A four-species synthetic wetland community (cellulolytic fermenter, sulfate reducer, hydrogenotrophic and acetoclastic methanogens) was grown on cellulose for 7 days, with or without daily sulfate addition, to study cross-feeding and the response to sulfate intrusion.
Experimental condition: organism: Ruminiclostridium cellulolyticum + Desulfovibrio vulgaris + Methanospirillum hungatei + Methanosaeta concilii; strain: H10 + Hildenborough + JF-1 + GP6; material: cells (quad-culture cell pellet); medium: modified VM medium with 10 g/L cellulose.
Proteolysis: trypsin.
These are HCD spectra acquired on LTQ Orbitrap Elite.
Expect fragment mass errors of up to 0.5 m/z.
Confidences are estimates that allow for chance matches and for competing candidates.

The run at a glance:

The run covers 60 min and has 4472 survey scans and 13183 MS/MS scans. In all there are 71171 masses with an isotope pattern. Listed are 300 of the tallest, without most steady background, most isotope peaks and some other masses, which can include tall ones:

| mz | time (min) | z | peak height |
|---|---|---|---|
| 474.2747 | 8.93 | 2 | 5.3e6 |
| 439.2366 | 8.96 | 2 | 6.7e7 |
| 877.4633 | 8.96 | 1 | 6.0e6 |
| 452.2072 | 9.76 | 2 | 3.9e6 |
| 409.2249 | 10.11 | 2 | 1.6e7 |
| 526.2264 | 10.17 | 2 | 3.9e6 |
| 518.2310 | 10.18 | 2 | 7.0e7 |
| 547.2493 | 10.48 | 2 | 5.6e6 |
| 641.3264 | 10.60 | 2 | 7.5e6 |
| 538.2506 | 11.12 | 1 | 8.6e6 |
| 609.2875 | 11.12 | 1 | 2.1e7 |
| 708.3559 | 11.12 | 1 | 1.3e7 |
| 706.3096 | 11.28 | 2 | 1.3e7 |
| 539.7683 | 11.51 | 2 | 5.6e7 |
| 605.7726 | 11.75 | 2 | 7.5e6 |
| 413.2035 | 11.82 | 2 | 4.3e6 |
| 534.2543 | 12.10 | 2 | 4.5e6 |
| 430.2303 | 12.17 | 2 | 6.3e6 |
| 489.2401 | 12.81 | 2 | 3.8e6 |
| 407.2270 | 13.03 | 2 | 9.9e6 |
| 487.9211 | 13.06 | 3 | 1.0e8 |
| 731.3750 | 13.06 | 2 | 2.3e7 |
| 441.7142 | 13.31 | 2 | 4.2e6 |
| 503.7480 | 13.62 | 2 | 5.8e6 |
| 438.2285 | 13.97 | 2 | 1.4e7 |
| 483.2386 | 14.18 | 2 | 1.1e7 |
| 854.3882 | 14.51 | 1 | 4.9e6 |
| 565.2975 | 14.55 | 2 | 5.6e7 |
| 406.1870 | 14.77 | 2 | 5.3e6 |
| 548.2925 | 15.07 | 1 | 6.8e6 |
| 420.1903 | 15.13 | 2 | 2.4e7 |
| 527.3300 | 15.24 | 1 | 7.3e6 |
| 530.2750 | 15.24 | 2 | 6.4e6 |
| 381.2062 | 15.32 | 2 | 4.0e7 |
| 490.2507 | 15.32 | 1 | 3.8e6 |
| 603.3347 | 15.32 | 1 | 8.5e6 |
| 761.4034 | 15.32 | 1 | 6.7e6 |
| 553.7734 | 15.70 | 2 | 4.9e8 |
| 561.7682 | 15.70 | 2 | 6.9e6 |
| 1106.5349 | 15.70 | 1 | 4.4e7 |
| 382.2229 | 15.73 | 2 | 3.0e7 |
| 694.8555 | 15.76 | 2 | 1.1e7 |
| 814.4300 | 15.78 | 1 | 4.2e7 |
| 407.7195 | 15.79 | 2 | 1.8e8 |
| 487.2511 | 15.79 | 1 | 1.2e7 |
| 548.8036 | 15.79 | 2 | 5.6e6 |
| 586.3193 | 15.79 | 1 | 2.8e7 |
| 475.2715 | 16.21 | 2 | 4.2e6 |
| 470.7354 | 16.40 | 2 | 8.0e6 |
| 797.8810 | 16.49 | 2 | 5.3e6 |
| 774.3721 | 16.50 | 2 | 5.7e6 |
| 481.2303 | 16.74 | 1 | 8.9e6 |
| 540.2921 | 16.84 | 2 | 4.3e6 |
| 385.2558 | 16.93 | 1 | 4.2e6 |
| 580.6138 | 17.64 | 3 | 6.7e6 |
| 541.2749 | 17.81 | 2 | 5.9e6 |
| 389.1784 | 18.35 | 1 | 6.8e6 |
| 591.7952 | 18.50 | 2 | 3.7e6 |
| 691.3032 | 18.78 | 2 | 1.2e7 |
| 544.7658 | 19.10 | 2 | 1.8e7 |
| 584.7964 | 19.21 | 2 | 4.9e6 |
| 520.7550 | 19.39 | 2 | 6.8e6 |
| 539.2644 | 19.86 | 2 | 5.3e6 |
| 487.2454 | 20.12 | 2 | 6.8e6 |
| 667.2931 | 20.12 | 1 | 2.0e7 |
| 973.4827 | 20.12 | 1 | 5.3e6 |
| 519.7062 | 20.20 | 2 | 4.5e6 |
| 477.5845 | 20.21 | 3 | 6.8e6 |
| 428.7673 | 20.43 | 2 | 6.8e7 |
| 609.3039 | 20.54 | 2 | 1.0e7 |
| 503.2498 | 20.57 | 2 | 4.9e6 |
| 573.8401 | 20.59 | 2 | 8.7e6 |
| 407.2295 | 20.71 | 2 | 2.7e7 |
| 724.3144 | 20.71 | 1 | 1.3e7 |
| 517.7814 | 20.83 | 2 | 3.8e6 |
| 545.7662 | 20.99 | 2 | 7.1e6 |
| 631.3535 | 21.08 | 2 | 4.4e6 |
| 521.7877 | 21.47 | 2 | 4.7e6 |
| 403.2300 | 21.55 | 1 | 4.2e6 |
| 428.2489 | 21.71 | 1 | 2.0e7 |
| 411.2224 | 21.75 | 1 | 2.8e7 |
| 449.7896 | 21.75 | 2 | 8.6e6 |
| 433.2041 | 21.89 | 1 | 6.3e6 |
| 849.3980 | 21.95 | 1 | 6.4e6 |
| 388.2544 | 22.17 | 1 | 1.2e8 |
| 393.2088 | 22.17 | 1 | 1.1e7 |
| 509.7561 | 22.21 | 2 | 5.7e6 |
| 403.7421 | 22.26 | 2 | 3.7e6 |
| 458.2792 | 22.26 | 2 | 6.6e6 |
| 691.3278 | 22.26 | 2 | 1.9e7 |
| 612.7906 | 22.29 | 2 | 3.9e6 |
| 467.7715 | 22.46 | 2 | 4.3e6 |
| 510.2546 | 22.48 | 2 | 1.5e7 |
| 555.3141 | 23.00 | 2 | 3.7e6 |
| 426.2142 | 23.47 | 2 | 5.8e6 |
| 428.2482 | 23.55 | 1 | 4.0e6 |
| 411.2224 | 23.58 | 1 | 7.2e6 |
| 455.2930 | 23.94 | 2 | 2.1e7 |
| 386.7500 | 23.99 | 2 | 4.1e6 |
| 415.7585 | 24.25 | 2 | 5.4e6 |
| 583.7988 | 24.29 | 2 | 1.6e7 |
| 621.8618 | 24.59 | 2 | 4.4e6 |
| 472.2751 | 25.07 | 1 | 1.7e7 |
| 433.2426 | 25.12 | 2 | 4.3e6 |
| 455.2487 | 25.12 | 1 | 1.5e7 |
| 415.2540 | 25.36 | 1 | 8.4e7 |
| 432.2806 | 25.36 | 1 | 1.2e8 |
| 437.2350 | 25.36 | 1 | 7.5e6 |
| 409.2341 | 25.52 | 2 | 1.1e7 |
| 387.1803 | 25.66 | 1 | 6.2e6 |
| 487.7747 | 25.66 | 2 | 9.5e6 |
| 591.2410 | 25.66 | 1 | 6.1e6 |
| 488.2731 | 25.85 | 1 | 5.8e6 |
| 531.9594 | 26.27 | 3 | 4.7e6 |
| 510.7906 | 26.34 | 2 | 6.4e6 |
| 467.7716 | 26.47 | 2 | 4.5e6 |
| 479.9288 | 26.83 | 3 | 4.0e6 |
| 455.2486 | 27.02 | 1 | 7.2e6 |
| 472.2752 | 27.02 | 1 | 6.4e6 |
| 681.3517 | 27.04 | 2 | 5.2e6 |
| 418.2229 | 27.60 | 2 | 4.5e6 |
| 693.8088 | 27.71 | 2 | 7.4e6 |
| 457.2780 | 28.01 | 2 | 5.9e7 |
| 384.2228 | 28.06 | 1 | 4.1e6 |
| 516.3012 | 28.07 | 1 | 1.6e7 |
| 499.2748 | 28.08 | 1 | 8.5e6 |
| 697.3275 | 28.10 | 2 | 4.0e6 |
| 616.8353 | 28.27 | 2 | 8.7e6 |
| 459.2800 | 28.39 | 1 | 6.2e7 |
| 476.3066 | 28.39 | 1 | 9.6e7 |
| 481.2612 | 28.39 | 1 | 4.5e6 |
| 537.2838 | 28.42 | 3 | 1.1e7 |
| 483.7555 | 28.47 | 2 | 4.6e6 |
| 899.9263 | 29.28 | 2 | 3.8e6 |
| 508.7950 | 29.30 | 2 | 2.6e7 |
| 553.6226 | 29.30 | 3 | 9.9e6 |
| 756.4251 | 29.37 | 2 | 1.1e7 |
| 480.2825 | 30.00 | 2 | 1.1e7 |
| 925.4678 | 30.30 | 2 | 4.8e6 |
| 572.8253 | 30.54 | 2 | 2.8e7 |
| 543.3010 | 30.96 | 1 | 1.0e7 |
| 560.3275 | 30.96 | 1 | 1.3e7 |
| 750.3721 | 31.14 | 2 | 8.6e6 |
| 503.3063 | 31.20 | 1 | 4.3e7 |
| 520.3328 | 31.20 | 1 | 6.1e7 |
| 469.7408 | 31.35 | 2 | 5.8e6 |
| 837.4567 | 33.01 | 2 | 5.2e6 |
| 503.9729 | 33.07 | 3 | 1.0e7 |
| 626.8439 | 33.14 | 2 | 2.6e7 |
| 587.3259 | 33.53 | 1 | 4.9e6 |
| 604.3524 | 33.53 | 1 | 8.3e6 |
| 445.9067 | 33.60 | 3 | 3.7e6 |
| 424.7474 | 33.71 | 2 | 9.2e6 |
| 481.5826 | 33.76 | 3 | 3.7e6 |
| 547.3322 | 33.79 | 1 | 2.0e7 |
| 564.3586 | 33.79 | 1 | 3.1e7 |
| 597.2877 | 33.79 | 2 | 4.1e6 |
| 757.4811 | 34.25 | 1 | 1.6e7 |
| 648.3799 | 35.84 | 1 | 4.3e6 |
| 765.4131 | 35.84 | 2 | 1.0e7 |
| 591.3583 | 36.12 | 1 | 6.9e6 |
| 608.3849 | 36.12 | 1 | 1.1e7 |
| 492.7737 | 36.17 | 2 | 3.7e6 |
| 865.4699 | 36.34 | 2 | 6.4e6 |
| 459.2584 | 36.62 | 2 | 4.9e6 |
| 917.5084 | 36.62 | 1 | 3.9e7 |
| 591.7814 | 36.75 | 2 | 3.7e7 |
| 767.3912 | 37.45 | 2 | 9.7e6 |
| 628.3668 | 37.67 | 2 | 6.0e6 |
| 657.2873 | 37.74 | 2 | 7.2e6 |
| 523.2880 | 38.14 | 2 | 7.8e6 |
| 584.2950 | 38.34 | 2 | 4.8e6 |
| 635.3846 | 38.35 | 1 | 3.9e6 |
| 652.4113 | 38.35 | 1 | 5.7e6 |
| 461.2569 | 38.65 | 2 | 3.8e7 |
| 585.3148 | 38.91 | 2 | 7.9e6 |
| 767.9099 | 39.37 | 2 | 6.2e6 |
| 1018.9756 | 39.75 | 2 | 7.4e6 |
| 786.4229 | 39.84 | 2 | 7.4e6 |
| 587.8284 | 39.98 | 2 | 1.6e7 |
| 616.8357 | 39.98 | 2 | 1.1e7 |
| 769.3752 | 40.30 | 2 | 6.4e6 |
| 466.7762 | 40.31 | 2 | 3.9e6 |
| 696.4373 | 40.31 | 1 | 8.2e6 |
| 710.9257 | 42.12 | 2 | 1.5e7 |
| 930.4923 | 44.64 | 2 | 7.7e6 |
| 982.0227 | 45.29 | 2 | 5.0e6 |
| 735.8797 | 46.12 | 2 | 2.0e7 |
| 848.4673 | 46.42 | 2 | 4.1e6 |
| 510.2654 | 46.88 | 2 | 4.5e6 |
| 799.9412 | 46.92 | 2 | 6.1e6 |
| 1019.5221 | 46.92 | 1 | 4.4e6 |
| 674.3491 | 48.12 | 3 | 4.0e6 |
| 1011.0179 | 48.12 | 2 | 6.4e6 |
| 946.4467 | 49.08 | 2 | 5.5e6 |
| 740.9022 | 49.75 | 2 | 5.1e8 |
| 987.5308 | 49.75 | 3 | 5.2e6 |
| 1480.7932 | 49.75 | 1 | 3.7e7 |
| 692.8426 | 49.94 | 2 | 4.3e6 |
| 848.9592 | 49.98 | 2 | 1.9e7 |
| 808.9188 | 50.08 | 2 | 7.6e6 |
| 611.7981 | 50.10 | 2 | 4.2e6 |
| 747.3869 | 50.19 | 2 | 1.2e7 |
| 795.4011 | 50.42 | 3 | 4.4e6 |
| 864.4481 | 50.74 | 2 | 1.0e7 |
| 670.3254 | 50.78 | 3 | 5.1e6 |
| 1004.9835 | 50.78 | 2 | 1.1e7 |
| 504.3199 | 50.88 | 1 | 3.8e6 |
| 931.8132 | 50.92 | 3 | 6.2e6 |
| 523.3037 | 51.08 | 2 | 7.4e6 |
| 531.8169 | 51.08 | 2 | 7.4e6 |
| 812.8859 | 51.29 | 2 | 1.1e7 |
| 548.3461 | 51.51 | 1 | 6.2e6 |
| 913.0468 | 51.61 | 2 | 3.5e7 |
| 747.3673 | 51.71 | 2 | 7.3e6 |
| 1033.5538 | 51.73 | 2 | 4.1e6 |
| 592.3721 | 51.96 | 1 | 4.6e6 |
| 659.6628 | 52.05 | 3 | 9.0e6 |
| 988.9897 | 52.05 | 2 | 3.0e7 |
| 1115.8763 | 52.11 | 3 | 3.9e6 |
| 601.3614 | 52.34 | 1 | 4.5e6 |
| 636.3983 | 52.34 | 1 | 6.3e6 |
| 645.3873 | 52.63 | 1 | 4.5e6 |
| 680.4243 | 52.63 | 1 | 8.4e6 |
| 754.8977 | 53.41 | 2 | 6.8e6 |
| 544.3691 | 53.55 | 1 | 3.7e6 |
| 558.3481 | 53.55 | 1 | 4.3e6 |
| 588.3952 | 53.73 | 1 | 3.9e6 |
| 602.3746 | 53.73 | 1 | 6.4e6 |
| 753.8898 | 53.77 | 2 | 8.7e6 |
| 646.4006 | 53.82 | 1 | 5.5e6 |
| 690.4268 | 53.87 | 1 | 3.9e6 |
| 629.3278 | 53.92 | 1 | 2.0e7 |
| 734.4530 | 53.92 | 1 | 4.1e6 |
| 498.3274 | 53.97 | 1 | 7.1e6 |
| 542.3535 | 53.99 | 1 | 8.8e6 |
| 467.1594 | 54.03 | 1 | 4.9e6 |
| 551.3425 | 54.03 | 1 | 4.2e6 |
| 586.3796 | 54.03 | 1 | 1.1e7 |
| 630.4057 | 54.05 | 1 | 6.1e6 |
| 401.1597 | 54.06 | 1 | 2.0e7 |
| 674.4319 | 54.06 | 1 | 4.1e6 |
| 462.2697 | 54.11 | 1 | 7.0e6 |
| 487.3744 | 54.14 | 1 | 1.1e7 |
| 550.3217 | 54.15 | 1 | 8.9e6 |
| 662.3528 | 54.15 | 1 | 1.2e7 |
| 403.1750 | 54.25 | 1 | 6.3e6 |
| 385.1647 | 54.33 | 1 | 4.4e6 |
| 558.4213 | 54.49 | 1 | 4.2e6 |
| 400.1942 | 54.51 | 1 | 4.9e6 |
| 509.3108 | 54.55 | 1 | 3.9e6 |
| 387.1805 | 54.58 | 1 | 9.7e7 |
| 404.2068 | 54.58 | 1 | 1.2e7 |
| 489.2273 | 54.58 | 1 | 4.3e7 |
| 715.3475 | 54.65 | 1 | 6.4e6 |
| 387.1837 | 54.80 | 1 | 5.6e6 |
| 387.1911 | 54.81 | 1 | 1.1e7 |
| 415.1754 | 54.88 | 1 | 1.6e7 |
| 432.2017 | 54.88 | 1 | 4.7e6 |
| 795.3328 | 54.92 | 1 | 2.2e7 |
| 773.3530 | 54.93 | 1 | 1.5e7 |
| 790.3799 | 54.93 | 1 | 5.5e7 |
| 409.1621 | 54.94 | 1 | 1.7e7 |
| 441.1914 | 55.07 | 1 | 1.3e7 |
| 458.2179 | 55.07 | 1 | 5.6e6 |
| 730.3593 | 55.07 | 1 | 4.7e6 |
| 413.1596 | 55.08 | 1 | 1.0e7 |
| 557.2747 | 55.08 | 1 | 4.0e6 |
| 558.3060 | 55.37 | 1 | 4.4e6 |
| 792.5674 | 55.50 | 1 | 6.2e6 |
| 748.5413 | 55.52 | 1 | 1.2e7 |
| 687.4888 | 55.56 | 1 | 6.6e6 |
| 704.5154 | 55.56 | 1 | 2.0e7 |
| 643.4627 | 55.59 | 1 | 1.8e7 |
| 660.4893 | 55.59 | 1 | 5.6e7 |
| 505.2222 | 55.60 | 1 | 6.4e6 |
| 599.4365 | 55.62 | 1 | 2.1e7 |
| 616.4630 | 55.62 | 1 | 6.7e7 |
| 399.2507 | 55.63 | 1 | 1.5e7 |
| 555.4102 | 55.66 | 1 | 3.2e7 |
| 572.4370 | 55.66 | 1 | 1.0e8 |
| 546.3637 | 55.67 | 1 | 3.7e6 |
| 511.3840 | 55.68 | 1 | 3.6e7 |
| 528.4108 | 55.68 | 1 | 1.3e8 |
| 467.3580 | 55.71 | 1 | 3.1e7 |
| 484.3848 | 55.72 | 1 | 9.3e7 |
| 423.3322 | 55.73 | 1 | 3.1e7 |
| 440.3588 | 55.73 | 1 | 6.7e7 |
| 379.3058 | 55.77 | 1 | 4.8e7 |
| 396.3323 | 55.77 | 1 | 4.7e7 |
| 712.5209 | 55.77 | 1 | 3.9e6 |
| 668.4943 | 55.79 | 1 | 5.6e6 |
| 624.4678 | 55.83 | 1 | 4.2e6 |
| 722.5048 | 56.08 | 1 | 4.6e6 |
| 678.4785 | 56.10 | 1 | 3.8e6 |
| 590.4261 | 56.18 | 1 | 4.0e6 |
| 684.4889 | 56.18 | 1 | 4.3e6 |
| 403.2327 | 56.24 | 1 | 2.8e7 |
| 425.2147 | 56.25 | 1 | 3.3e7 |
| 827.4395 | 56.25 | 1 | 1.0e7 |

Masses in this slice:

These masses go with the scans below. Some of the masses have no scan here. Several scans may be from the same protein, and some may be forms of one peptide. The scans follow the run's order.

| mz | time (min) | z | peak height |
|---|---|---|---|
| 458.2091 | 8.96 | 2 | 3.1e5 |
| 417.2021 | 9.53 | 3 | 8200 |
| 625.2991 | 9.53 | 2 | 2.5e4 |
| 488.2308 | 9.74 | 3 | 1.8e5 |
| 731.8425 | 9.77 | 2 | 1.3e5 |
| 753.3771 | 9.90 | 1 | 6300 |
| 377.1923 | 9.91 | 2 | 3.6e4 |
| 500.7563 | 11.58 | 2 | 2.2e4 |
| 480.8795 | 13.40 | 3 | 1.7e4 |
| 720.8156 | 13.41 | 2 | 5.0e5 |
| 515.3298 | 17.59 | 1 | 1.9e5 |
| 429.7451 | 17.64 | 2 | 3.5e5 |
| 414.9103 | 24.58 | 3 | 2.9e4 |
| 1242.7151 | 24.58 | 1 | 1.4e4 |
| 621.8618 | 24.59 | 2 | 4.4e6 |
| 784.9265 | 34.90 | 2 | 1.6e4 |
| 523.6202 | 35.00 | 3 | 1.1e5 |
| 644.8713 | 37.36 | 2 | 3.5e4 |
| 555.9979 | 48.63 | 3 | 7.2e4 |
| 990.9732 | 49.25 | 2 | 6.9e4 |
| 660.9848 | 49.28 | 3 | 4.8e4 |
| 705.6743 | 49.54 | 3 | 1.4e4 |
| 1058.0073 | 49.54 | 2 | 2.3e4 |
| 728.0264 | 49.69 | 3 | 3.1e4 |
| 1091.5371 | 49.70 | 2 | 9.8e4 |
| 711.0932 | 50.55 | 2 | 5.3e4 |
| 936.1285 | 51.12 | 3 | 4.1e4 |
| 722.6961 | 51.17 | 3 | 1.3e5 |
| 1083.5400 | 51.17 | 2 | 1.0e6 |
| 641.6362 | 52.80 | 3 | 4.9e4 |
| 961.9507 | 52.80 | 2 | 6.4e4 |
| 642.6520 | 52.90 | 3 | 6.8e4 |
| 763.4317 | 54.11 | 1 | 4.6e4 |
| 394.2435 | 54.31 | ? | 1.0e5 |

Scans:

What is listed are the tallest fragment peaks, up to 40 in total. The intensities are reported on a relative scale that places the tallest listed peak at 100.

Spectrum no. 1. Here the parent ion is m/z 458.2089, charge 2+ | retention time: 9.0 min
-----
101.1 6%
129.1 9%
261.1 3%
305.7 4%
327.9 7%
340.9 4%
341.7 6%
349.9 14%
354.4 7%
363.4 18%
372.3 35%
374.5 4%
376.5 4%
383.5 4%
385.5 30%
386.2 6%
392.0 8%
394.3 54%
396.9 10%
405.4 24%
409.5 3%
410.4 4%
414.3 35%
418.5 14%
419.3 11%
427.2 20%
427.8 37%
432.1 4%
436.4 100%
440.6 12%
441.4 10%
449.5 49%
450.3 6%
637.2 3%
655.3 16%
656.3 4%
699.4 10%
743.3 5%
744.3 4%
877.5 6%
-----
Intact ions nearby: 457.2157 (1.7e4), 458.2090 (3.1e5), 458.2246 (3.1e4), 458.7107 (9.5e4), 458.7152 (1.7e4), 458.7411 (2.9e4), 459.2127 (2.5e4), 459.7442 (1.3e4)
Assigned peaks: nothing assigned
Rank 1: not identified

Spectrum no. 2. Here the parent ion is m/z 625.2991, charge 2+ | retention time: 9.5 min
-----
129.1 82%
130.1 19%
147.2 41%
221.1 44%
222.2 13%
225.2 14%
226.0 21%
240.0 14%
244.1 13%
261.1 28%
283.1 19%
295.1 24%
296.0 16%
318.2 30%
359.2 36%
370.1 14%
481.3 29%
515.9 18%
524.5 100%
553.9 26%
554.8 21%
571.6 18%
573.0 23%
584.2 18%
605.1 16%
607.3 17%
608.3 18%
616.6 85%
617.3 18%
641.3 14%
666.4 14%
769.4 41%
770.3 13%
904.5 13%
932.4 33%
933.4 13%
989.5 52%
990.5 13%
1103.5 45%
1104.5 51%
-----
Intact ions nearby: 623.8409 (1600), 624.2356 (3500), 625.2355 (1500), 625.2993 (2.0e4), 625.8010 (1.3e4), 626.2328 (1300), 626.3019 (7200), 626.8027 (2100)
Assigned peaks: 129.1 y1-H2O, 147.2 y1, 244.1 y2-NH3, 261.1 y2, 318.2 y3, 359.2 b3, 481.3 y4, 524.5 y9++, 573.0 y10-H2O++, 584.2 b5, 616.6 precursor-H2O++, 617.3 precursor-NH3++, 641.3 b6, 666.4 y6, 769.4 b7, 770.3 b7 M+1, 904.5 a8, 932.4 b8, 933.4 b8 M+1, 989.5 b9, 990.5 b9 M+1, 1103.5 b10
Rank 1: SDRPQGQYGNK (99%)

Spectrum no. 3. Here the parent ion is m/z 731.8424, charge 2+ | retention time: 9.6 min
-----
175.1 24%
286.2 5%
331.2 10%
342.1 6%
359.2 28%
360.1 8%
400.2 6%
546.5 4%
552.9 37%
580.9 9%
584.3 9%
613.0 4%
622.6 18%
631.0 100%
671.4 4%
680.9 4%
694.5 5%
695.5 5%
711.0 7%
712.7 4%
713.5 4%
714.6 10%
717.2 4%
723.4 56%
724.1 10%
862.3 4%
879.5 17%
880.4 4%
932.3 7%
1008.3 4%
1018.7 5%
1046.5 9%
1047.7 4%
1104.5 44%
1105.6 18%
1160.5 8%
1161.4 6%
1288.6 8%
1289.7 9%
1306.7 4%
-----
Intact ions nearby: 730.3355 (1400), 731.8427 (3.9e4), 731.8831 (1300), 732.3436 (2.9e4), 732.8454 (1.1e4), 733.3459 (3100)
Assigned peaks: 175.1 y1, 286.2 y2-NH3, 331.2 a3, 342.1 b3-NH3, 359.2 b3, 360.1 b3 M+1, 400.2 y3-NH3, 552.9 y9++, 580.9 b10++, 584.3 b5, 631.0 y10++, 694.5 y5, 862.3 y7-NH3, 879.5 y7, 880.4 y7 M+1, 932.3 b8, 1046.5 b9, 1047.7 b9 M+1, 1104.5 y9, 1105.6 y9 M+1, 1160.5 b10, 1161.4 b10 M+1, 1288.6 b11
Rank 1: SDRPQGQYNNQR (99%)

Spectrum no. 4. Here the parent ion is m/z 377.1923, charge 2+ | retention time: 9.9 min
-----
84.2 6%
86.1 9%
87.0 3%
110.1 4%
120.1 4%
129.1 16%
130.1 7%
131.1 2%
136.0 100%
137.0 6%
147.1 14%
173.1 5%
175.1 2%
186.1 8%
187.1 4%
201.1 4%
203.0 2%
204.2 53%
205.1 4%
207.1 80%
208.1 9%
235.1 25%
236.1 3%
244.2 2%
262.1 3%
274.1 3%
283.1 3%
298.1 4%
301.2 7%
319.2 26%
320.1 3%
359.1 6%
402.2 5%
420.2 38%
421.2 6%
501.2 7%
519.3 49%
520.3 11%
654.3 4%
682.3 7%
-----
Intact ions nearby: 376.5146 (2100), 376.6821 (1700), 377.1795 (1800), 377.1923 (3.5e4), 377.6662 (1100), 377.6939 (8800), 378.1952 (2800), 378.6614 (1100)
Assigned peaks: 129.1 y1-H2O, 136.0 Y immonium, 147.1 y1, 186.1 y2-H2O, 204.2 y2, 207.1 a2, 235.1 b2, 301.2 y3-H2O, 319.2 y3, 402.2 y4-H2O, 420.2 y4, 421.2 y4 M+1, 501.2 y5-H2O, 519.3 y5, 520.3 y5 M+1, 682.3 y6
Rank 1: AYVTDGK (99%)

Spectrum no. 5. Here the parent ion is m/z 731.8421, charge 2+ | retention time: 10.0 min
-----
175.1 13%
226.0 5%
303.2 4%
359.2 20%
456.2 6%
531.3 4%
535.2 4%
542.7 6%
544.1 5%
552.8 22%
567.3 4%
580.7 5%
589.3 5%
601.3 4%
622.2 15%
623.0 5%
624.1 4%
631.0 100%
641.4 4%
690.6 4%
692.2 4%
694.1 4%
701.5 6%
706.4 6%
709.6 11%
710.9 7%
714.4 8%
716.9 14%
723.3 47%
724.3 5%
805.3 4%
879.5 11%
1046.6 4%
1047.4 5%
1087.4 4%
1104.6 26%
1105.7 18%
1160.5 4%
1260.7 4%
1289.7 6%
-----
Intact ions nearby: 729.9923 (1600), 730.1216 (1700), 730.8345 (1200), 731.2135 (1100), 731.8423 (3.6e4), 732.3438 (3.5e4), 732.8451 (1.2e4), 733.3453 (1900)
Same precursor as scan 3 and at about the same time. The peaks in common include scan 3's b3, b9, b10, y7, y9, y9++ and y10++.
Assigned peaks: 175.1 y1 or a2, 303.2 y2, 359.2 b3, 456.2 b4, 531.3 y4, 552.8 y9++, 567.3 b5-NH3, 631.0 y10++, 641.4 b6, 723.3 precursor-H2O++, 879.5 y7, 1046.6 b9, 1104.6 y9, 1105.7 y9 M+1, 1160.5 b10, 1260.7 y10
Rank 1: SDRPQGQYNNQR (99%)

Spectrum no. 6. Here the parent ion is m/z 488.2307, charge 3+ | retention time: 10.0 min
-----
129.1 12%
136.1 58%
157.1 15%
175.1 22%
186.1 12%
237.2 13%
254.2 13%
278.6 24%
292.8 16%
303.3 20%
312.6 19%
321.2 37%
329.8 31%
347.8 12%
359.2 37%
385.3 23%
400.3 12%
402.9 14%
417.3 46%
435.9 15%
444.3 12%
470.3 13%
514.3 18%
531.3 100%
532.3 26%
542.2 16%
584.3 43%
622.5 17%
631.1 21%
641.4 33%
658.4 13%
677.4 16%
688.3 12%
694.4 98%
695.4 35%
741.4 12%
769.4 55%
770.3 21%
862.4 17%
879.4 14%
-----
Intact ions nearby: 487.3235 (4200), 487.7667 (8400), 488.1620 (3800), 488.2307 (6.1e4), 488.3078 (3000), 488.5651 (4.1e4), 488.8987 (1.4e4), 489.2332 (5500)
The same neutral mass as scan 3, at another charge and at about the same time. Recurring here: that scan's b3, b5, y1, y5, y7 and y10++.
Assigned peaks: 136.1 Y immonium, 157.1 y1-H2O, 175.1 y1, 292.8 b5++, 303.3 y2, 321.2 b6++, 347.8 y5++, 359.2 b3, 385.3 b7++, 400.3 y3-NH3, 417.3 y3, 514.3 y4-NH3, 531.3 y4, 532.3 y4 M+1, 584.3 b5, 631.1 y10++, 641.4 b6, 677.4 y5-NH3, 688.3 y11++, 694.4 y5, 695.4 y5 M+1, 769.4 b7, 770.3 b7 M+1, 862.4 y7-NH3, 879.4 y7
Rank 1: SDRPQGQYNNQR (99%)

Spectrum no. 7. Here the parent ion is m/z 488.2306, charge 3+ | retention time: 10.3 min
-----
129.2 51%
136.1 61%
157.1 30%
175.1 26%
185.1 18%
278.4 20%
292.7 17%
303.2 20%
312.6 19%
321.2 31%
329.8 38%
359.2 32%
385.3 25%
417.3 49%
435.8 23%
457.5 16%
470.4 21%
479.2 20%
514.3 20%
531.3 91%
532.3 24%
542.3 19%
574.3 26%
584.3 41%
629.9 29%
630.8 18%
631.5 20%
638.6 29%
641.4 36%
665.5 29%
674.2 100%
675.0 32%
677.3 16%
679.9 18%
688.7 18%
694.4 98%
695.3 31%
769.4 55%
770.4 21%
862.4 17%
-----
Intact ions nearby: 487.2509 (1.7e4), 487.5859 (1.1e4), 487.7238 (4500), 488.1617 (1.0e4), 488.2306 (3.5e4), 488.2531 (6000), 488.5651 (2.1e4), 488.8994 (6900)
Same neutral mass as scan 3, at another charge. Shared peaks include that scan's b3, b5, y1 and y5.
Assigned peaks: 136.1 Y immonium, 157.1 y1-H2O, 175.1 y1, 185.1 b2-H2O, 292.7 b5++, 303.2 y2, 321.2 b6++, 359.2 b3, 385.3 b7++, 417.3 y3, 514.3 y4-NH3, 531.3 y4, 532.3 y4 M+1, 584.3 b5, 641.4 b6, 677.3 y5-NH3, 688.7 y11++, 694.4 y5, 695.3 y5 M+1, 769.4 b7, 770.4 b7 M+1, 862.4 y7-NH3
Rank 1: SDRPQGQYNNQR (99%)

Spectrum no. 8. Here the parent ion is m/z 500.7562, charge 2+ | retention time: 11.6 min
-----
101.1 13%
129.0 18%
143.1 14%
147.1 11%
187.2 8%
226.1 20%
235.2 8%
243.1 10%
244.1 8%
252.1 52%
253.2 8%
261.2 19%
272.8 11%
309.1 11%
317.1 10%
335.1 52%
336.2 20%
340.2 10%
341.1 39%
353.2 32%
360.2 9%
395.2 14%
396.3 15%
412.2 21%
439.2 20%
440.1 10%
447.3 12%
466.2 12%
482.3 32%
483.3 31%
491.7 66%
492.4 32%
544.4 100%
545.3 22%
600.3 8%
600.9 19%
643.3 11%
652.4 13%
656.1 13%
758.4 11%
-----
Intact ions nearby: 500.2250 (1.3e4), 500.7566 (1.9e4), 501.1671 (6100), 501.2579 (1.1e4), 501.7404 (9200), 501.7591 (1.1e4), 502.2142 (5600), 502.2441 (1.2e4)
Assigned peaks: 101.1 a1, 129.0 y1-H2O, 147.1 y1, 226.1 b2-NH3, 243.1 b2, 261.2 y2, 272.8 y5++, 340.2 b3-H2O, 341.1 b3-NH3, 360.2 y3, 439.2 b4-H2O, 447.3 y4, 491.7 precursor-H2O++, 544.4 y5, 545.3 y5 M+1, 643.3 y6, 758.4 y7
Rank 1: QNDVPSVNK (99%)

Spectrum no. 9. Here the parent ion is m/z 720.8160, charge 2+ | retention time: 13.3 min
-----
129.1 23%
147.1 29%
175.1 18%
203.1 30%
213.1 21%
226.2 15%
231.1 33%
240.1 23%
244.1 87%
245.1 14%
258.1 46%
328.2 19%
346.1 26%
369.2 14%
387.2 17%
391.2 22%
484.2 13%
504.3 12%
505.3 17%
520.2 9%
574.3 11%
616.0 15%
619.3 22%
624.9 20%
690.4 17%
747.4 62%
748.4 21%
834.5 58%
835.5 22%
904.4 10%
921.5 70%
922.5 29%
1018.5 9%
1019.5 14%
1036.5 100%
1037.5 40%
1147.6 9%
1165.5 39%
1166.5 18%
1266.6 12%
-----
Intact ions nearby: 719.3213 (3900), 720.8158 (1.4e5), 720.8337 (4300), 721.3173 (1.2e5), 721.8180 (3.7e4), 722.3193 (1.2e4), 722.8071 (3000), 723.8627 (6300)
Assigned peaks: 129.1 y1-H2O, 147.1 y1 or a2, 175.1 b2, 226.2 y2-H2O, 244.1 y2, 258.1 b3-H2O, 387.2 b4-H2O, 391.2 y3, 505.3 y4, 520.2 b5, 574.3 y11-H2O++, 619.3 y5, 624.9 y12-H2O++, 690.4 y6, 747.4 y7, 748.4 y7 M+1, 834.5 y8, 835.5 y8 M+1, 904.4 y9-NH3, 921.5 y9, 922.5 y9 M+1, 1018.5 y10-H2O, 1019.5 y10-NH3, 1036.5 y10, 1037.5 y10 M+1, 1165.5 y11, 1166.5 y11 M+1, 1266.6 y12
Rank 1: SSTEDSSGANNFPK (99%)

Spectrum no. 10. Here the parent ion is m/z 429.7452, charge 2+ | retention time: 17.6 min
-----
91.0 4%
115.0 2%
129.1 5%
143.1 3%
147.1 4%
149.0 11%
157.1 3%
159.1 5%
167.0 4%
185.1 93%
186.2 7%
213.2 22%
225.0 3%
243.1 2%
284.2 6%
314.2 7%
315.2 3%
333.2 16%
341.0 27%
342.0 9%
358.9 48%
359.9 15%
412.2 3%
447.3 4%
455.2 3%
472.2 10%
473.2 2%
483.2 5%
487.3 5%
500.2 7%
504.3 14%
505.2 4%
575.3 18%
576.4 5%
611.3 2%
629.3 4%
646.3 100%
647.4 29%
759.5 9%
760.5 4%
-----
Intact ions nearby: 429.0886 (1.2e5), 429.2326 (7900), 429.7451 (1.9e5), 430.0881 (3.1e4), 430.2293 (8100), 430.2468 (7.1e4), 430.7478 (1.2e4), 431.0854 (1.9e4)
Assigned peaks: 129.1 y1-H2O, 147.1 y1, 159.1 W immonium, 185.1 a2, 213.2 b2, 284.2 b3, 333.2 y2, 412.2 b5, 447.3 y3, 487.3 y4-NH3, 504.3 y4, 505.2 y4 M+1, 575.3 y5, 576.4 y5 M+1, 629.3 y6-NH3, 646.3 y6, 647.4 y6 M+1, 759.5 y7, 760.5 y7 M+1
Rank 1: VIAAGNWK (99%)

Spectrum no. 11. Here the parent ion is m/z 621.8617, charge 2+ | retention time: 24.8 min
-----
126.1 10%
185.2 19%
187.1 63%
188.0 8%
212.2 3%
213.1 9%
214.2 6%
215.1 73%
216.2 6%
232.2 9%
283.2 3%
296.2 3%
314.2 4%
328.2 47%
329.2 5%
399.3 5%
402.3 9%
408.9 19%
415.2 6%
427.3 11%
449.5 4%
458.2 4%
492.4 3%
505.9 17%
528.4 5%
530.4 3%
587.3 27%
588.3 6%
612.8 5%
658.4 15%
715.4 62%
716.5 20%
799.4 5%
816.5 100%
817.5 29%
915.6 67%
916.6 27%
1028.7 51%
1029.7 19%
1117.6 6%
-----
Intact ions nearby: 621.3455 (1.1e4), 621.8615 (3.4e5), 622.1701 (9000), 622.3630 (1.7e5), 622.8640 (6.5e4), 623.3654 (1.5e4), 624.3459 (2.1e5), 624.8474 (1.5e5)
Assigned peaks: 187.1 a2, 215.1 b2, 232.2 y2, 328.2 b3, 399.3 a4, 402.3 y4, 408.9 y9++, 427.3 b4, 449.5 y10-H2O++, 458.2 y10++, 505.9 y11-H2O++, 528.4 b5, 530.4 y5, 587.3 y6, 588.3 y6 M+1, 612.8 precursor-H2O++, 658.4 y7, 715.4 y8, 716.5 y8 M+1, 799.4 y9-NH3, 816.5 y9, 817.5 y9 M+1, 915.6 y10, 916.6 y10 M+1, 1028.7 y11, 1029.7 y11 M+1
Rank 1: TIIVTGAGQGIGR (99%)

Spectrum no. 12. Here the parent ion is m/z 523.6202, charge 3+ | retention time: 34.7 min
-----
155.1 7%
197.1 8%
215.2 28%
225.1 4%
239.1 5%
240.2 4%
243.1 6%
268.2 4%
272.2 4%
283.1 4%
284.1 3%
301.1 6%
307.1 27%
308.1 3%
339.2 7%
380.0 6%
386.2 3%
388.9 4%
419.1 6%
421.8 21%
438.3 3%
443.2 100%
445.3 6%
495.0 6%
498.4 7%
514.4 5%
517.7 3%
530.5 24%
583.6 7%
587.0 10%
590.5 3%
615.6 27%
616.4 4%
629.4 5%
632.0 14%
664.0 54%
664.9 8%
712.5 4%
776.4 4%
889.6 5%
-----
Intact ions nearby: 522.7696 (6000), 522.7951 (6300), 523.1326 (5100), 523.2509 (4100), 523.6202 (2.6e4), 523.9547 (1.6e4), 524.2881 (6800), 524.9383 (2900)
Assigned peaks: 215.2 a2, 225.1 b2-H2O, 243.1 b2, 272.2 y2, 386.2 y3, 443.2 y12+++, 445.3 y7++, 495.0 y8++, 514.4 y4, 530.5 y9++, 587.0 y10++, 615.6 y11++, 629.4 y5, 664.0 y12++, 776.4 y6, 889.6 y7
Rank 1: ELPGIAVLM[Oxidation]DKNPR (99%)

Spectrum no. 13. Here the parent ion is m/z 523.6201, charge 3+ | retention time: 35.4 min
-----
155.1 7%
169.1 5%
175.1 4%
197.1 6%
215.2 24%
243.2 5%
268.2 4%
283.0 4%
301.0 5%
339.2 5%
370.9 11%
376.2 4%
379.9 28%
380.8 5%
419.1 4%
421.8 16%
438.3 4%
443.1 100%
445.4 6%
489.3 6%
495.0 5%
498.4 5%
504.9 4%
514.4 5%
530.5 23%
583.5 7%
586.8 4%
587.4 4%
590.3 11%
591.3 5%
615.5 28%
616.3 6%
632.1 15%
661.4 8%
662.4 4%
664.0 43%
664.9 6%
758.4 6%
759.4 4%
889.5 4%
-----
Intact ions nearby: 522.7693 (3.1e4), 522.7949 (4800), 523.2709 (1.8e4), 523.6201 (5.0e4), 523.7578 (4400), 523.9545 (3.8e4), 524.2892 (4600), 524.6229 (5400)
Same precursor as scan 12. Shared peaks include scan 12's y7, y7++, y8++, y9++, y10++, y11++, y12++ and y12+++.
Assigned peaks: 175.1 y1, 215.2 a2, 243.2 b2, 443.1 y12+++, 445.4 y7++, 495.0 y8++, 514.4 y4, 530.5 y9++, 586.8 y10++, 615.5 y11++, 664.0 y12++, 758.4 y6-H2O, 889.5 y7
Rank 1: ELPGIAVLM[Oxidation]DKNPR (99%)

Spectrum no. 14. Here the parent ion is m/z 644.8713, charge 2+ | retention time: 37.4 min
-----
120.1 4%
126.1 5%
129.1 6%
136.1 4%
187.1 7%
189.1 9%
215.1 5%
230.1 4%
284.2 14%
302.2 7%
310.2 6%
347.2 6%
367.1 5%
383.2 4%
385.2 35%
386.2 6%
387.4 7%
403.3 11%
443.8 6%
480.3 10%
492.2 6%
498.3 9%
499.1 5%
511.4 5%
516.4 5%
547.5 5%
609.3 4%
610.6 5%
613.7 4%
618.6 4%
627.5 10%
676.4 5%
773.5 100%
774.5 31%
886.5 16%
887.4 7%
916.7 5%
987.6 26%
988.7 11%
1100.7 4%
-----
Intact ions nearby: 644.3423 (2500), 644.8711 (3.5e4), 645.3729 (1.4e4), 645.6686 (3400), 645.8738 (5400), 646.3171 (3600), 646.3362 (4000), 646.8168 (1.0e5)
Assigned peaks: 129.1 y1-H2O, 189.1 b2, 284.2 b3-H2O, 302.2 b3, 347.2 y3, 385.2 b4-H2O, 387.4 y7++, 403.3 b4, 443.8 y8++, 498.3 b5-H2O, 516.4 b5, 547.5 y5, 676.4 y6, 773.5 y7, 774.5 y7 M+1, 886.5 y8, 887.4 y8 M+1, 987.6 y9, 988.7 y9 M+1, 1100.7 y10
Rank 1: TSITIPESLTVK (99%)

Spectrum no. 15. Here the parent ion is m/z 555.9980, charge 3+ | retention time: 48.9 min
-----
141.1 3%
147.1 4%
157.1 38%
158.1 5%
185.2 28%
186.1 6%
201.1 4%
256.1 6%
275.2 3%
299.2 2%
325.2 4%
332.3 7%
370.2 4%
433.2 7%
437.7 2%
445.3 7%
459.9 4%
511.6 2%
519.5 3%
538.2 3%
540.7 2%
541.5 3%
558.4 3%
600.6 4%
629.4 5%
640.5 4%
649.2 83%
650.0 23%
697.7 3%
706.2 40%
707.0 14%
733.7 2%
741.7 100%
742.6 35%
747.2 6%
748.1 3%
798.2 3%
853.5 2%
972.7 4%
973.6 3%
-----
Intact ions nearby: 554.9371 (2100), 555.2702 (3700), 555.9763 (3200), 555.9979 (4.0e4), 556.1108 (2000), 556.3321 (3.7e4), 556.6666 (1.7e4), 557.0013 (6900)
Assigned peaks: 147.1 y1, 157.1 a2, 185.2 b2, 201.1 y2-NH3, 256.1 b3, 275.2 y3, 332.3 y4, 370.2 b4, 445.3 y5, 519.5 b10++, 538.2 b6, 558.4 y6, 600.6 y12++, 629.4 y7, 649.2 y13++, 706.2 y14++, 741.7 y15++, 798.2 y16++, 972.7 y10, 973.6 y10 M+1
Rank 1: ALANPARPFVAILGGAK (99%)

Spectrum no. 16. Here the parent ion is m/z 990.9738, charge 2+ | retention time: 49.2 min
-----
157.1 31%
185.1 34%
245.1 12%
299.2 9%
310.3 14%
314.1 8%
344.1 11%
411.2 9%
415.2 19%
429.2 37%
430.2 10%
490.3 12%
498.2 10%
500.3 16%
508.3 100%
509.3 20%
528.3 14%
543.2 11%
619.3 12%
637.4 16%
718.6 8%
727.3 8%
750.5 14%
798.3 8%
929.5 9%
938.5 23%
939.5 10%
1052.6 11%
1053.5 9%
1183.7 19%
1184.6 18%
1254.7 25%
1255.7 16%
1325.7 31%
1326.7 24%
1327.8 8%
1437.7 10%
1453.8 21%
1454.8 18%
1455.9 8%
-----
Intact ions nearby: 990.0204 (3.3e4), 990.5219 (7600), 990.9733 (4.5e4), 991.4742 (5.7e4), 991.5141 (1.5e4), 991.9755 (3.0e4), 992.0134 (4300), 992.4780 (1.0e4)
Assigned peaks: 157.1 a2, 185.1 b2, 310.3 y2, 314.1 b3, 411.2 y3 or b4-H2O, 429.2 b4, 430.2 b4 M+1, 490.3 y4-H2O, 500.3 a5, 508.3 y4, 509.3 y4 M+1, 528.3 b5, 619.3 y5-H2O, 637.4 y5, 718.6 y13-H2O++, 750.5 y6, 798.3 b8, 929.5 b9, 938.5 y8, 939.5 y8 M+1, 1052.6 y9, 1053.5 y9 M+1, 1183.7 y10, 1254.7 y11, 1255.7 y11 M+1, 1325.7 y12, 1453.8 y13, 1454.8 y13 M+1
Rank 1: AIEDVQAAMNGMLEPTYK (99%)

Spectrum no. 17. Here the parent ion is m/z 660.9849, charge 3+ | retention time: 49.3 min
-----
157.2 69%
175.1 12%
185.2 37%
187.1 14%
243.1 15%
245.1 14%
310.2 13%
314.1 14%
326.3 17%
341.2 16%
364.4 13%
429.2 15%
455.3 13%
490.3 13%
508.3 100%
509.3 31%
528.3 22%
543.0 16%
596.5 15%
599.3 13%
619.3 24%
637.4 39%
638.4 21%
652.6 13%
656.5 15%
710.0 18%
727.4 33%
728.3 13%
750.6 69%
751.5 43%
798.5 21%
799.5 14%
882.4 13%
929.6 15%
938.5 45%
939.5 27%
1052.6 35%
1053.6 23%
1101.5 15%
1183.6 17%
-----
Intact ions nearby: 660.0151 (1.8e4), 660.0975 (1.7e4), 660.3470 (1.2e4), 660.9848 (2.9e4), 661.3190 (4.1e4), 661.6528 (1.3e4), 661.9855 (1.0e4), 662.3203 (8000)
Same neutral mass as scan 16, in a different charge state and at about the same time. Recurring here: scan 16's b9, y2, y4, y5, y6, y8, y9 and y10.
Assigned peaks: 157.2 a2, 185.2 b2, 310.2 y2, 314.1 b3, 364.4 b7++, 429.2 b4, 490.3 y4-H2O, 508.3 y4, 509.3 y4 M+1, 528.3 b5, 637.4 y5, 656.5 b6, 727.4 y13++ or b7, 750.6 y6, 751.5 y6 M+1, 798.5 b8, 799.5 b8 M+1, 929.6 b9, 938.5 y8, 939.5 y8 M+1, 1052.6 y9, 1053.6 y9 M+1, 1183.6 y10
Rank 1: AIEDVQAAMNGMLEPTYK (99%)

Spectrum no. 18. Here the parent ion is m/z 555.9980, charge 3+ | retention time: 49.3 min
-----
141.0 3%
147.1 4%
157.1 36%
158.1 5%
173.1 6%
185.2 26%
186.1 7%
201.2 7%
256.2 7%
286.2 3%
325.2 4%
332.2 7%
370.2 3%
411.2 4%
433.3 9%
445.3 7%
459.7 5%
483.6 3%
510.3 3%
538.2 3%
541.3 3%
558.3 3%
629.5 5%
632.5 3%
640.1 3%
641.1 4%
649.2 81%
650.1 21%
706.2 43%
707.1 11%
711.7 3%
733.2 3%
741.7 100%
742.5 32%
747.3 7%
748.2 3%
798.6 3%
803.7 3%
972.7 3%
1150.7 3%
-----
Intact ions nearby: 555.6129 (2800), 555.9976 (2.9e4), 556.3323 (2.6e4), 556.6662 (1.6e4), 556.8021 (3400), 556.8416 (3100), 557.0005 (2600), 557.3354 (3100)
The same precursor as scan 15 and at about the same time. Shared peaks include that scan's y4, y5, y6, y7, y10, y13++, y14++ and y15++.
Assigned peaks: 147.1 y1, 157.1 a2, 185.2 b2, 201.2 y2-NH3, 256.2 b3, 332.2 y4, 370.2 b4, 433.3 y13+++, 445.3 y5, 538.2 b6, 541.3 y6-NH3, 558.3 y6, 629.5 y7, 649.2 y13++, 706.2 y14++, 741.7 y15++, 972.7 y10
Rank 1: ALANPARPFVAILGGAK (99%)

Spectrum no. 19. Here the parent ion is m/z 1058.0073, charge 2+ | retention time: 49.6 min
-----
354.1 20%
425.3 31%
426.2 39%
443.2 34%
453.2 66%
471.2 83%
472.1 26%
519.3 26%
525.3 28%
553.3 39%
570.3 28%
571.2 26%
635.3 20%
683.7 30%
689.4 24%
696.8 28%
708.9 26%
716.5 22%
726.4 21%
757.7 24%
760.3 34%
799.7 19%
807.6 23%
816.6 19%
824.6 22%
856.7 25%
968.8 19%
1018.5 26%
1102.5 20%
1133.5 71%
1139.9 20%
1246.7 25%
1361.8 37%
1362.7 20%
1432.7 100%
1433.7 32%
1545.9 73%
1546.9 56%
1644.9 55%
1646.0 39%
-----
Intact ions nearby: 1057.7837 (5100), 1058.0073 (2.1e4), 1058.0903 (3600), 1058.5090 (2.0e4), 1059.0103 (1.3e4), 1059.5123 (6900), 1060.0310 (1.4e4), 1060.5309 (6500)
Assigned peaks: 354.1 b4-H2O, 443.2 a5, 453.2 b5-H2O, 471.2 b5, 472.1 b5 M+1, 519.3 y4, 553.3 b6-NH3, 570.3 b6, 683.7 b7, 689.4 y6, 726.4 a8, 760.3 y7, 1018.5 y9, 1133.5 y10, 1246.7 y11, 1361.8 y12, 1362.7 y12 M+1, 1432.7 y13, 1433.7 y13 M+1, 1545.9 y14, 1546.9 y14 M+1, 1644.9 y15, 1646.0 y15 M+1
Rank 1: EGANVVIADIDEEAGLENEK (99%)

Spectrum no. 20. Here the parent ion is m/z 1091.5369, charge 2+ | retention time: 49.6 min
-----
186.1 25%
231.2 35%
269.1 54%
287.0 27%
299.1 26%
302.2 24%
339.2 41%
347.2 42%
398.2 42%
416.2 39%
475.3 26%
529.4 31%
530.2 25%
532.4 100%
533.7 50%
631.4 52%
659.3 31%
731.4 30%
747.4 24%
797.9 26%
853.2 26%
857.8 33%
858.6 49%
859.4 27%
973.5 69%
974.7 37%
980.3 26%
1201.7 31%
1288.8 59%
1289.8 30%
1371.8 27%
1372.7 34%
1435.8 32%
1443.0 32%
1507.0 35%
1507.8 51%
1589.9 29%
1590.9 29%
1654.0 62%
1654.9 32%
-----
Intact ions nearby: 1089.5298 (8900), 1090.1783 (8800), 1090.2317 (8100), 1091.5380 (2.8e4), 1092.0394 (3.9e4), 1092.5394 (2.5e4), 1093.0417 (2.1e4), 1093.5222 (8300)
Assigned peaks: 186.1 b2, 269.1 b3-H2O, 287.0 b3, 347.2 y3, 398.2 b4-H2O, 416.2 b4, 475.3 y5, 529.4 b5, 532.4 y6, 631.4 y7, 659.3 b6-NH3, 747.4 b7, 858.6 y10, 859.4 y10 M+1, 973.5 y11, 1201.7 y13, 1288.8 y14, 1289.8 y14 M+1, 1435.8 y15, 1507.0 y16, 1654.0 y17, 1654.9 y17 M+1
Rank 1: NATELFAM[Oxidation]SDIDGGLVGGASLK (99%)

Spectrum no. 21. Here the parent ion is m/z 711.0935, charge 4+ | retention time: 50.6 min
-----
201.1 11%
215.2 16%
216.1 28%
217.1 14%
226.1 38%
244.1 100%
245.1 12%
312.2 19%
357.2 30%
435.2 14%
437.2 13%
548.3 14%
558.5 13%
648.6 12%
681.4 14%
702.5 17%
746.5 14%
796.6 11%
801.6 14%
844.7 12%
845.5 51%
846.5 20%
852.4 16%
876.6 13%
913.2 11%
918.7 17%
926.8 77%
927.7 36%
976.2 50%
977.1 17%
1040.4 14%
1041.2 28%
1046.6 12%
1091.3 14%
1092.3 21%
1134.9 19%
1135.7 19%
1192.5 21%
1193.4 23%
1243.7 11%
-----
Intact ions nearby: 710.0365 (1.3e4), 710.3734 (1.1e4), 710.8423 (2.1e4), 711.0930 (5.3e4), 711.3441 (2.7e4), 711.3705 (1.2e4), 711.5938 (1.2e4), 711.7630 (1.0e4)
Assigned peaks: 312.2 y2, 926.8 b17++, 1040.4 y19++, 1041.2 b19++
Rank 1: NDANFAKELASMAEIFVNDAFGTAHR at M+2 (40%)

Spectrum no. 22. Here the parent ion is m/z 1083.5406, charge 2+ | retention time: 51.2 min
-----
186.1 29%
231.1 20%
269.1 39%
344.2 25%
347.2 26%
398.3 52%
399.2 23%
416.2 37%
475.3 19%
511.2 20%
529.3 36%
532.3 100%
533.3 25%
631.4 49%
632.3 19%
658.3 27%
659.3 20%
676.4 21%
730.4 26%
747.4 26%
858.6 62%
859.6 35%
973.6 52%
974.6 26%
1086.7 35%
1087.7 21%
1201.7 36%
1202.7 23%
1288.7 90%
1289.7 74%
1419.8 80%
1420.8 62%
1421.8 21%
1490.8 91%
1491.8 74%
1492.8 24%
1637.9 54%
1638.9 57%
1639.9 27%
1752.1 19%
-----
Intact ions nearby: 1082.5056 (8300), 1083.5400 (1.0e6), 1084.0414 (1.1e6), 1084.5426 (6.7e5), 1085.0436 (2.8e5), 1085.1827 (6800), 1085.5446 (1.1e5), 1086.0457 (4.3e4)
Against scan 20, this peptide measures about 15.99 Da lighter. The peaks in common include scan 20's y3, y5, y6, y7, y10, y11, y13 and y14. Moved by the same mass: scan 20's y15 to 1419.8, y16 to 1490.8, y17 to 1637.9.
Assigned peaks: 186.1 b2, 269.1 b3-H2O, 347.2 y3, 398.3 b4-H2O, 416.2 b4, 475.3 y5, 511.2 b5-H2O, 529.3 b5, 532.3 y6, 533.3 y6 M+1, 631.4 y7, 632.3 y7 M+1, 658.3 b6-H2O, 676.4 b6, 730.4 b7-NH3, 747.4 b7, 858.6 y10, 859.6 y10 M+1, 973.6 y11, 974.6 y11 M+1, 1086.7 y12, 1087.7 y12 M+1, 1201.7 y13, 1202.7 y13 M+1, 1288.7 y14, 1289.7 y14 M+1, 1419.8 y15, 1420.8 y15 M+1, 1490.8 y16, 1491.8 y16 M+1, 1637.9 y17, 1638.9 y17 M+1
Rank 1: NATELFAMSDIDGGLVGGASLK (99%)

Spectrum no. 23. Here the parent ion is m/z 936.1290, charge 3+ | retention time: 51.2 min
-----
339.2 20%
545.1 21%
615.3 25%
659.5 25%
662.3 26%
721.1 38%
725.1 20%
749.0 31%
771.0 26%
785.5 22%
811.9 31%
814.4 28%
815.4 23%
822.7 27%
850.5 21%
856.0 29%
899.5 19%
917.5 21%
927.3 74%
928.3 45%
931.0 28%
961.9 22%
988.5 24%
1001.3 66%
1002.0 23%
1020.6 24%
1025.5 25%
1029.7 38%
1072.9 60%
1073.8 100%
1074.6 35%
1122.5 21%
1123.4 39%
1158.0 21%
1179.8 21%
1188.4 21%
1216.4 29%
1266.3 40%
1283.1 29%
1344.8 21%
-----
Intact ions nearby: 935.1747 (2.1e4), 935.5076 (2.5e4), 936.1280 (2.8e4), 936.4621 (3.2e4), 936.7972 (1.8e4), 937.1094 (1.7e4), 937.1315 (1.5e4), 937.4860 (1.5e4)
Assigned peaks: 662.3 b7, 749.0 y21+++, 822.7 y15++, 917.5 y26+++, 1001.3 y18++, 1020.6 y19-H2O++, 1029.7 y19++, 1072.9 y20++, 1073.8 y9, 1074.6 y9 M+1, 1122.5 y21++, 1266.3 y24++, 1344.8 y12
Rank 1: GAFTGEVSGPM[Oxidation]LADLGVDYVIIGHSER (90%)

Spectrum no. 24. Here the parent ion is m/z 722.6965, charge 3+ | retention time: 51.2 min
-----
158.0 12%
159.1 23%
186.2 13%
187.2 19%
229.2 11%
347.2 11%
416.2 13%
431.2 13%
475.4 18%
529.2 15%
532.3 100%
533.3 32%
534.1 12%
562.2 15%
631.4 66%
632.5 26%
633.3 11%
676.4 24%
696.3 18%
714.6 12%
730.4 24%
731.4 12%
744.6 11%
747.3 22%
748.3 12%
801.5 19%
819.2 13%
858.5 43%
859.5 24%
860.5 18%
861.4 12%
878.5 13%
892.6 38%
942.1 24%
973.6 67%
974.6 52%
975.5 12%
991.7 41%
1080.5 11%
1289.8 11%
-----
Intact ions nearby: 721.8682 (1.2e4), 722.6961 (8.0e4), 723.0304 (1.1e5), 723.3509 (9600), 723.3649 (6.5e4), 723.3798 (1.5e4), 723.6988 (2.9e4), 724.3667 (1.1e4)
Same neutral mass as scan 22, in a different charge state and at about the same time. Shared peaks include that scan's b6, b7, y3, y5, y6, y7, y10 and y11.
Assigned peaks: 158.0 a2, 186.2 b2, 347.2 y3, 416.2 b4, 475.4 y5, 529.2 b5, 532.3 y6, 533.3 y6 M+1, 631.4 y7, 632.5 y7 M+1, 676.4 b6, 730.4 b7-NH3, 731.4 b7-NH3 M+1, 744.6 y8, 747.3 b7, 748.3 b7 M+1, 801.5 y9, 858.5 y10, 859.5 y10 M+1, 878.5 b8, 973.6 y11, 974.6 y11 M+1, 1080.5 b10
Rank 1: NATELFAMSDIDGGLVGGASLK (99%)

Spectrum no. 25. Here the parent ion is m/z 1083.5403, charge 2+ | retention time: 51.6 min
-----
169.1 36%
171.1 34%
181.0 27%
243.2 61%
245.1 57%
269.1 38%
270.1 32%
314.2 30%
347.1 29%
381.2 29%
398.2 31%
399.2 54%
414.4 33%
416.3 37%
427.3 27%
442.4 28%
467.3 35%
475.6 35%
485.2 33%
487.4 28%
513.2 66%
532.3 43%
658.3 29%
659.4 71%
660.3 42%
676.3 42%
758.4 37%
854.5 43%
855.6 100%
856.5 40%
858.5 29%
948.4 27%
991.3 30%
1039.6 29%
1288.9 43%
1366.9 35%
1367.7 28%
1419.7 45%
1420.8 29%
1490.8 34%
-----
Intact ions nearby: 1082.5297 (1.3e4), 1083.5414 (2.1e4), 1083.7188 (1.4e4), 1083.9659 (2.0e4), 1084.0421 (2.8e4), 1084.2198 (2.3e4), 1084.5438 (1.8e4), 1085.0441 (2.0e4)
The same precursor as scan 22 and at about the same time. Recurring here: scan 22's b6, y3, y5, y6, y10, y14, y15 and y16.
Assigned peaks: 169.1 b2-NH3, 269.1 b3-H2O, 347.1 y3, 398.2 b4-H2O, 399.2 b4-NH3, 416.3 b4, 475.6 y5, 487.4 y11++, 532.3 y6, 658.3 b6-H2O, 659.4 b6-NH3, 676.3 b6, 858.5 y10, 948.4 b9-NH3, 991.3 y20++, 1288.9 y14, 1419.7 y15, 1420.8 y15 M+1, 1490.8 y16
Rank 1: NATELFAMSDIDGGLVGGASLK (90%)

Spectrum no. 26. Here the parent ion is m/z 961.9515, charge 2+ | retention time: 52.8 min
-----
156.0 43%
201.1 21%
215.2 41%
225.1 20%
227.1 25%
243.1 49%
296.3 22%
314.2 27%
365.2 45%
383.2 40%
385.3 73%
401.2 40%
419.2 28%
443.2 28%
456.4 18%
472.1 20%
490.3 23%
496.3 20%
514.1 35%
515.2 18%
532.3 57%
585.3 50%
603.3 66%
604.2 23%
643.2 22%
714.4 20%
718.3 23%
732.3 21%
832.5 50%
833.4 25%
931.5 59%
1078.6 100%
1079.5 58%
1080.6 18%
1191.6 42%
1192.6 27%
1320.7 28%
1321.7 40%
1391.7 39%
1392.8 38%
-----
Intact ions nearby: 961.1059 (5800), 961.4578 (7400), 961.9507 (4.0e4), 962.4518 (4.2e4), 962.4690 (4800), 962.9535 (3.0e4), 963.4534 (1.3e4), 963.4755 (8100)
Assigned peaks: 156.0 y1, 215.2 a2, 225.1 b2-H2O, 227.1 y2, 243.1 b2, 296.3 b3-H2O, 314.2 b3, 383.2 b4-H2O, 385.3 y4, 401.2 b4, 532.3 y5 or b5, 585.3 b6-H2O, 603.3 y6 or b6, 714.4 b7-H2O, 718.3 y7, 732.3 b7, 832.5 y8, 833.4 y8 M+1, 931.5 y9, 1078.6 y10, 1079.5 y10 M+1, 1191.6 y11, 1192.6 y11 M+1, 1320.7 y12 or b12, 1391.7 y13, 1392.8 y13 M+1
Rank 1: ELASMAEIFVNDAFGTAH (99%)

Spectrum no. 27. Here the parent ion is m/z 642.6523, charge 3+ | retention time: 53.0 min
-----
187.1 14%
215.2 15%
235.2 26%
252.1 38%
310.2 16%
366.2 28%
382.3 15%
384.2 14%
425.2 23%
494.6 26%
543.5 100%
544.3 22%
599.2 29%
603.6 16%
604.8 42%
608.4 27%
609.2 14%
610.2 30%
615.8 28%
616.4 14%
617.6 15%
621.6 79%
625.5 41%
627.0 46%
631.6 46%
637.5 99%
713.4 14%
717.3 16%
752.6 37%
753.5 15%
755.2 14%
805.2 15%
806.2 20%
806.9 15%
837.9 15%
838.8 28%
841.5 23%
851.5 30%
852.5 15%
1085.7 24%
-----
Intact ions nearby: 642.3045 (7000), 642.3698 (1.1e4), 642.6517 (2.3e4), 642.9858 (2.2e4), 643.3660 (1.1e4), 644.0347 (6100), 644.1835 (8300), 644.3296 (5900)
Assigned peaks: 235.2 b2-NH3, 252.1 b2, 310.2 y2, 494.6 y4 or y8++, 543.5 y9++, 604.8 y15+++, 717.3 b12++, 752.6 b13++, 837.9 y14++, 841.5 b7, 851.5 y7, 852.5 y7 M+1, 1085.7 y9
Rank 1: NHM[Oxidation]SLLEPHELDALYK (99%)

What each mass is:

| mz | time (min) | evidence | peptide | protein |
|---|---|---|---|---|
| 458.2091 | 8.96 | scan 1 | not assigned | - |
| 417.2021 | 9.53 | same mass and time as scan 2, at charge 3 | SDRPQGQYGNK | infB |
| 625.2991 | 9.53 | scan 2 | SDRPQGQYGNK | infB |
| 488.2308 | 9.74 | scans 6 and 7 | SDRPQGQYNNQR | infB |
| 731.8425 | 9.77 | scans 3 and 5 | SDRPQGQYNNQR | infB |
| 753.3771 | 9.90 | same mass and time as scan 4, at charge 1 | AYVTDGK | infB |
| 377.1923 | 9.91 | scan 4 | AYVTDGK | infB |
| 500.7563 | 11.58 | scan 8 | QNDVPSVNK | infB |
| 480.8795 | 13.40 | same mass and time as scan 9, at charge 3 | SSTEDSSGANNFPK | infB |
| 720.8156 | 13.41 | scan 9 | SSTEDSSGANNFPK | infB |
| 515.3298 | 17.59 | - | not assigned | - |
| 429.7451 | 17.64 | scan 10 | VIAAGNWK | tpiA |
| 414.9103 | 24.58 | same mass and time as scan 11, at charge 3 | TIIVTGAGQGIGR | Short-chain dehydrogenase/reductase SDR (B8I030) |
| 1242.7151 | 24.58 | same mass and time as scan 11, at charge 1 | TIIVTGAGQGIGR | Short-chain dehydrogenase/reductase SDR (B8I030) |
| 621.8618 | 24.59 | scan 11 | TIIVTGAGQGIGR | Short-chain dehydrogenase/reductase SDR (B8I030) |
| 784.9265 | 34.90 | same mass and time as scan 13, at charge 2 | ELPGIAVLM[Oxidation]DKNPR | tpiA |
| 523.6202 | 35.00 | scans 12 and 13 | ELPGIAVLM[Oxidation]DKNPR | tpiA |
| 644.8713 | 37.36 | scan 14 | TSITIPESLTVK | infB |
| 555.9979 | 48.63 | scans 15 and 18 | ALANPARPFVAILGGAK | tpiA |
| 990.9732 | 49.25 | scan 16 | AIEDVQAAMNGMLEPTYK | infB |
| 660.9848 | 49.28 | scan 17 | AIEDVQAAMNGMLEPTYK | infB |
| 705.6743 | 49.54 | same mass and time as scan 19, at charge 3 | EGANVVIADIDEEAGLENEK | Short-chain dehydrogenase/reductase SDR (B8I030) |
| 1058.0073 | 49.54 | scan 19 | EGANVVIADIDEEAGLENEK | Short-chain dehydrogenase/reductase SDR (B8I030) |
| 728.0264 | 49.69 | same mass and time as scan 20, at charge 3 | NATELFAM[Oxidation]SDIDGGLVGGASLK | tpiA |
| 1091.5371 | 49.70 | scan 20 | NATELFAM[Oxidation]SDIDGGLVGGASLK | tpiA |
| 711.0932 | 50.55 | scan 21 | NDANFAKELASMAEIFVNDAFGTAHR at M+2 (only a guess) | tpiA, if the peptide is right |
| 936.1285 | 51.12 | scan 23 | GAFTGEVSGPM[Oxidation]LADLGVDYVIIGHSER | tpiA |
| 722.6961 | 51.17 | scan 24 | NATELFAMSDIDGGLVGGASLK | tpiA |
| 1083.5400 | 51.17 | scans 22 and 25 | NATELFAMSDIDGGLVGGASLK | tpiA |
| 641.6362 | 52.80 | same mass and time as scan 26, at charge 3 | ELASMAEIFVNDAFGTAH | tpiA |
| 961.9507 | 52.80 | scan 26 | ELASMAEIFVNDAFGTAH | tpiA |
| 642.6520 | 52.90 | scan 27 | NHM[Oxidation]SLLEPHELDALYK | infB |
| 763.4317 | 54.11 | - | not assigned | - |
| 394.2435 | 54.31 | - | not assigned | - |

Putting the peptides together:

- Scans 2, 3, 4, 5, 6, 7, 8, 9, 14, 16, 17 and 27: 8 peptides of Translation initiation factor IF-2 (infB, B8I6E7). These scans cover residues 33-48, 105-118, 283-291, 314-325, 446-456, 580-591, 1048-1065 and 1089-1095 of its 1161 residues.
- Scans 10, 12, 13, 15, 18, 20, 22, 23, 24, 25 and 26: 6 peptides of Multifunctional fusion protein (tpiA, B8I4U5). These scans cover residues 137-154, 185-201, 387-400, 402-409, 469-495 and 615-636 of its 646 residues. Scan 21 may belong here too.
- Scans 11 and 19: 2 peptides of Short-chain dehydrogenase/reductase SDR (Ccel_1173, B8I030). These scans cover residues 8-20 and 29-48 of its 256 residues.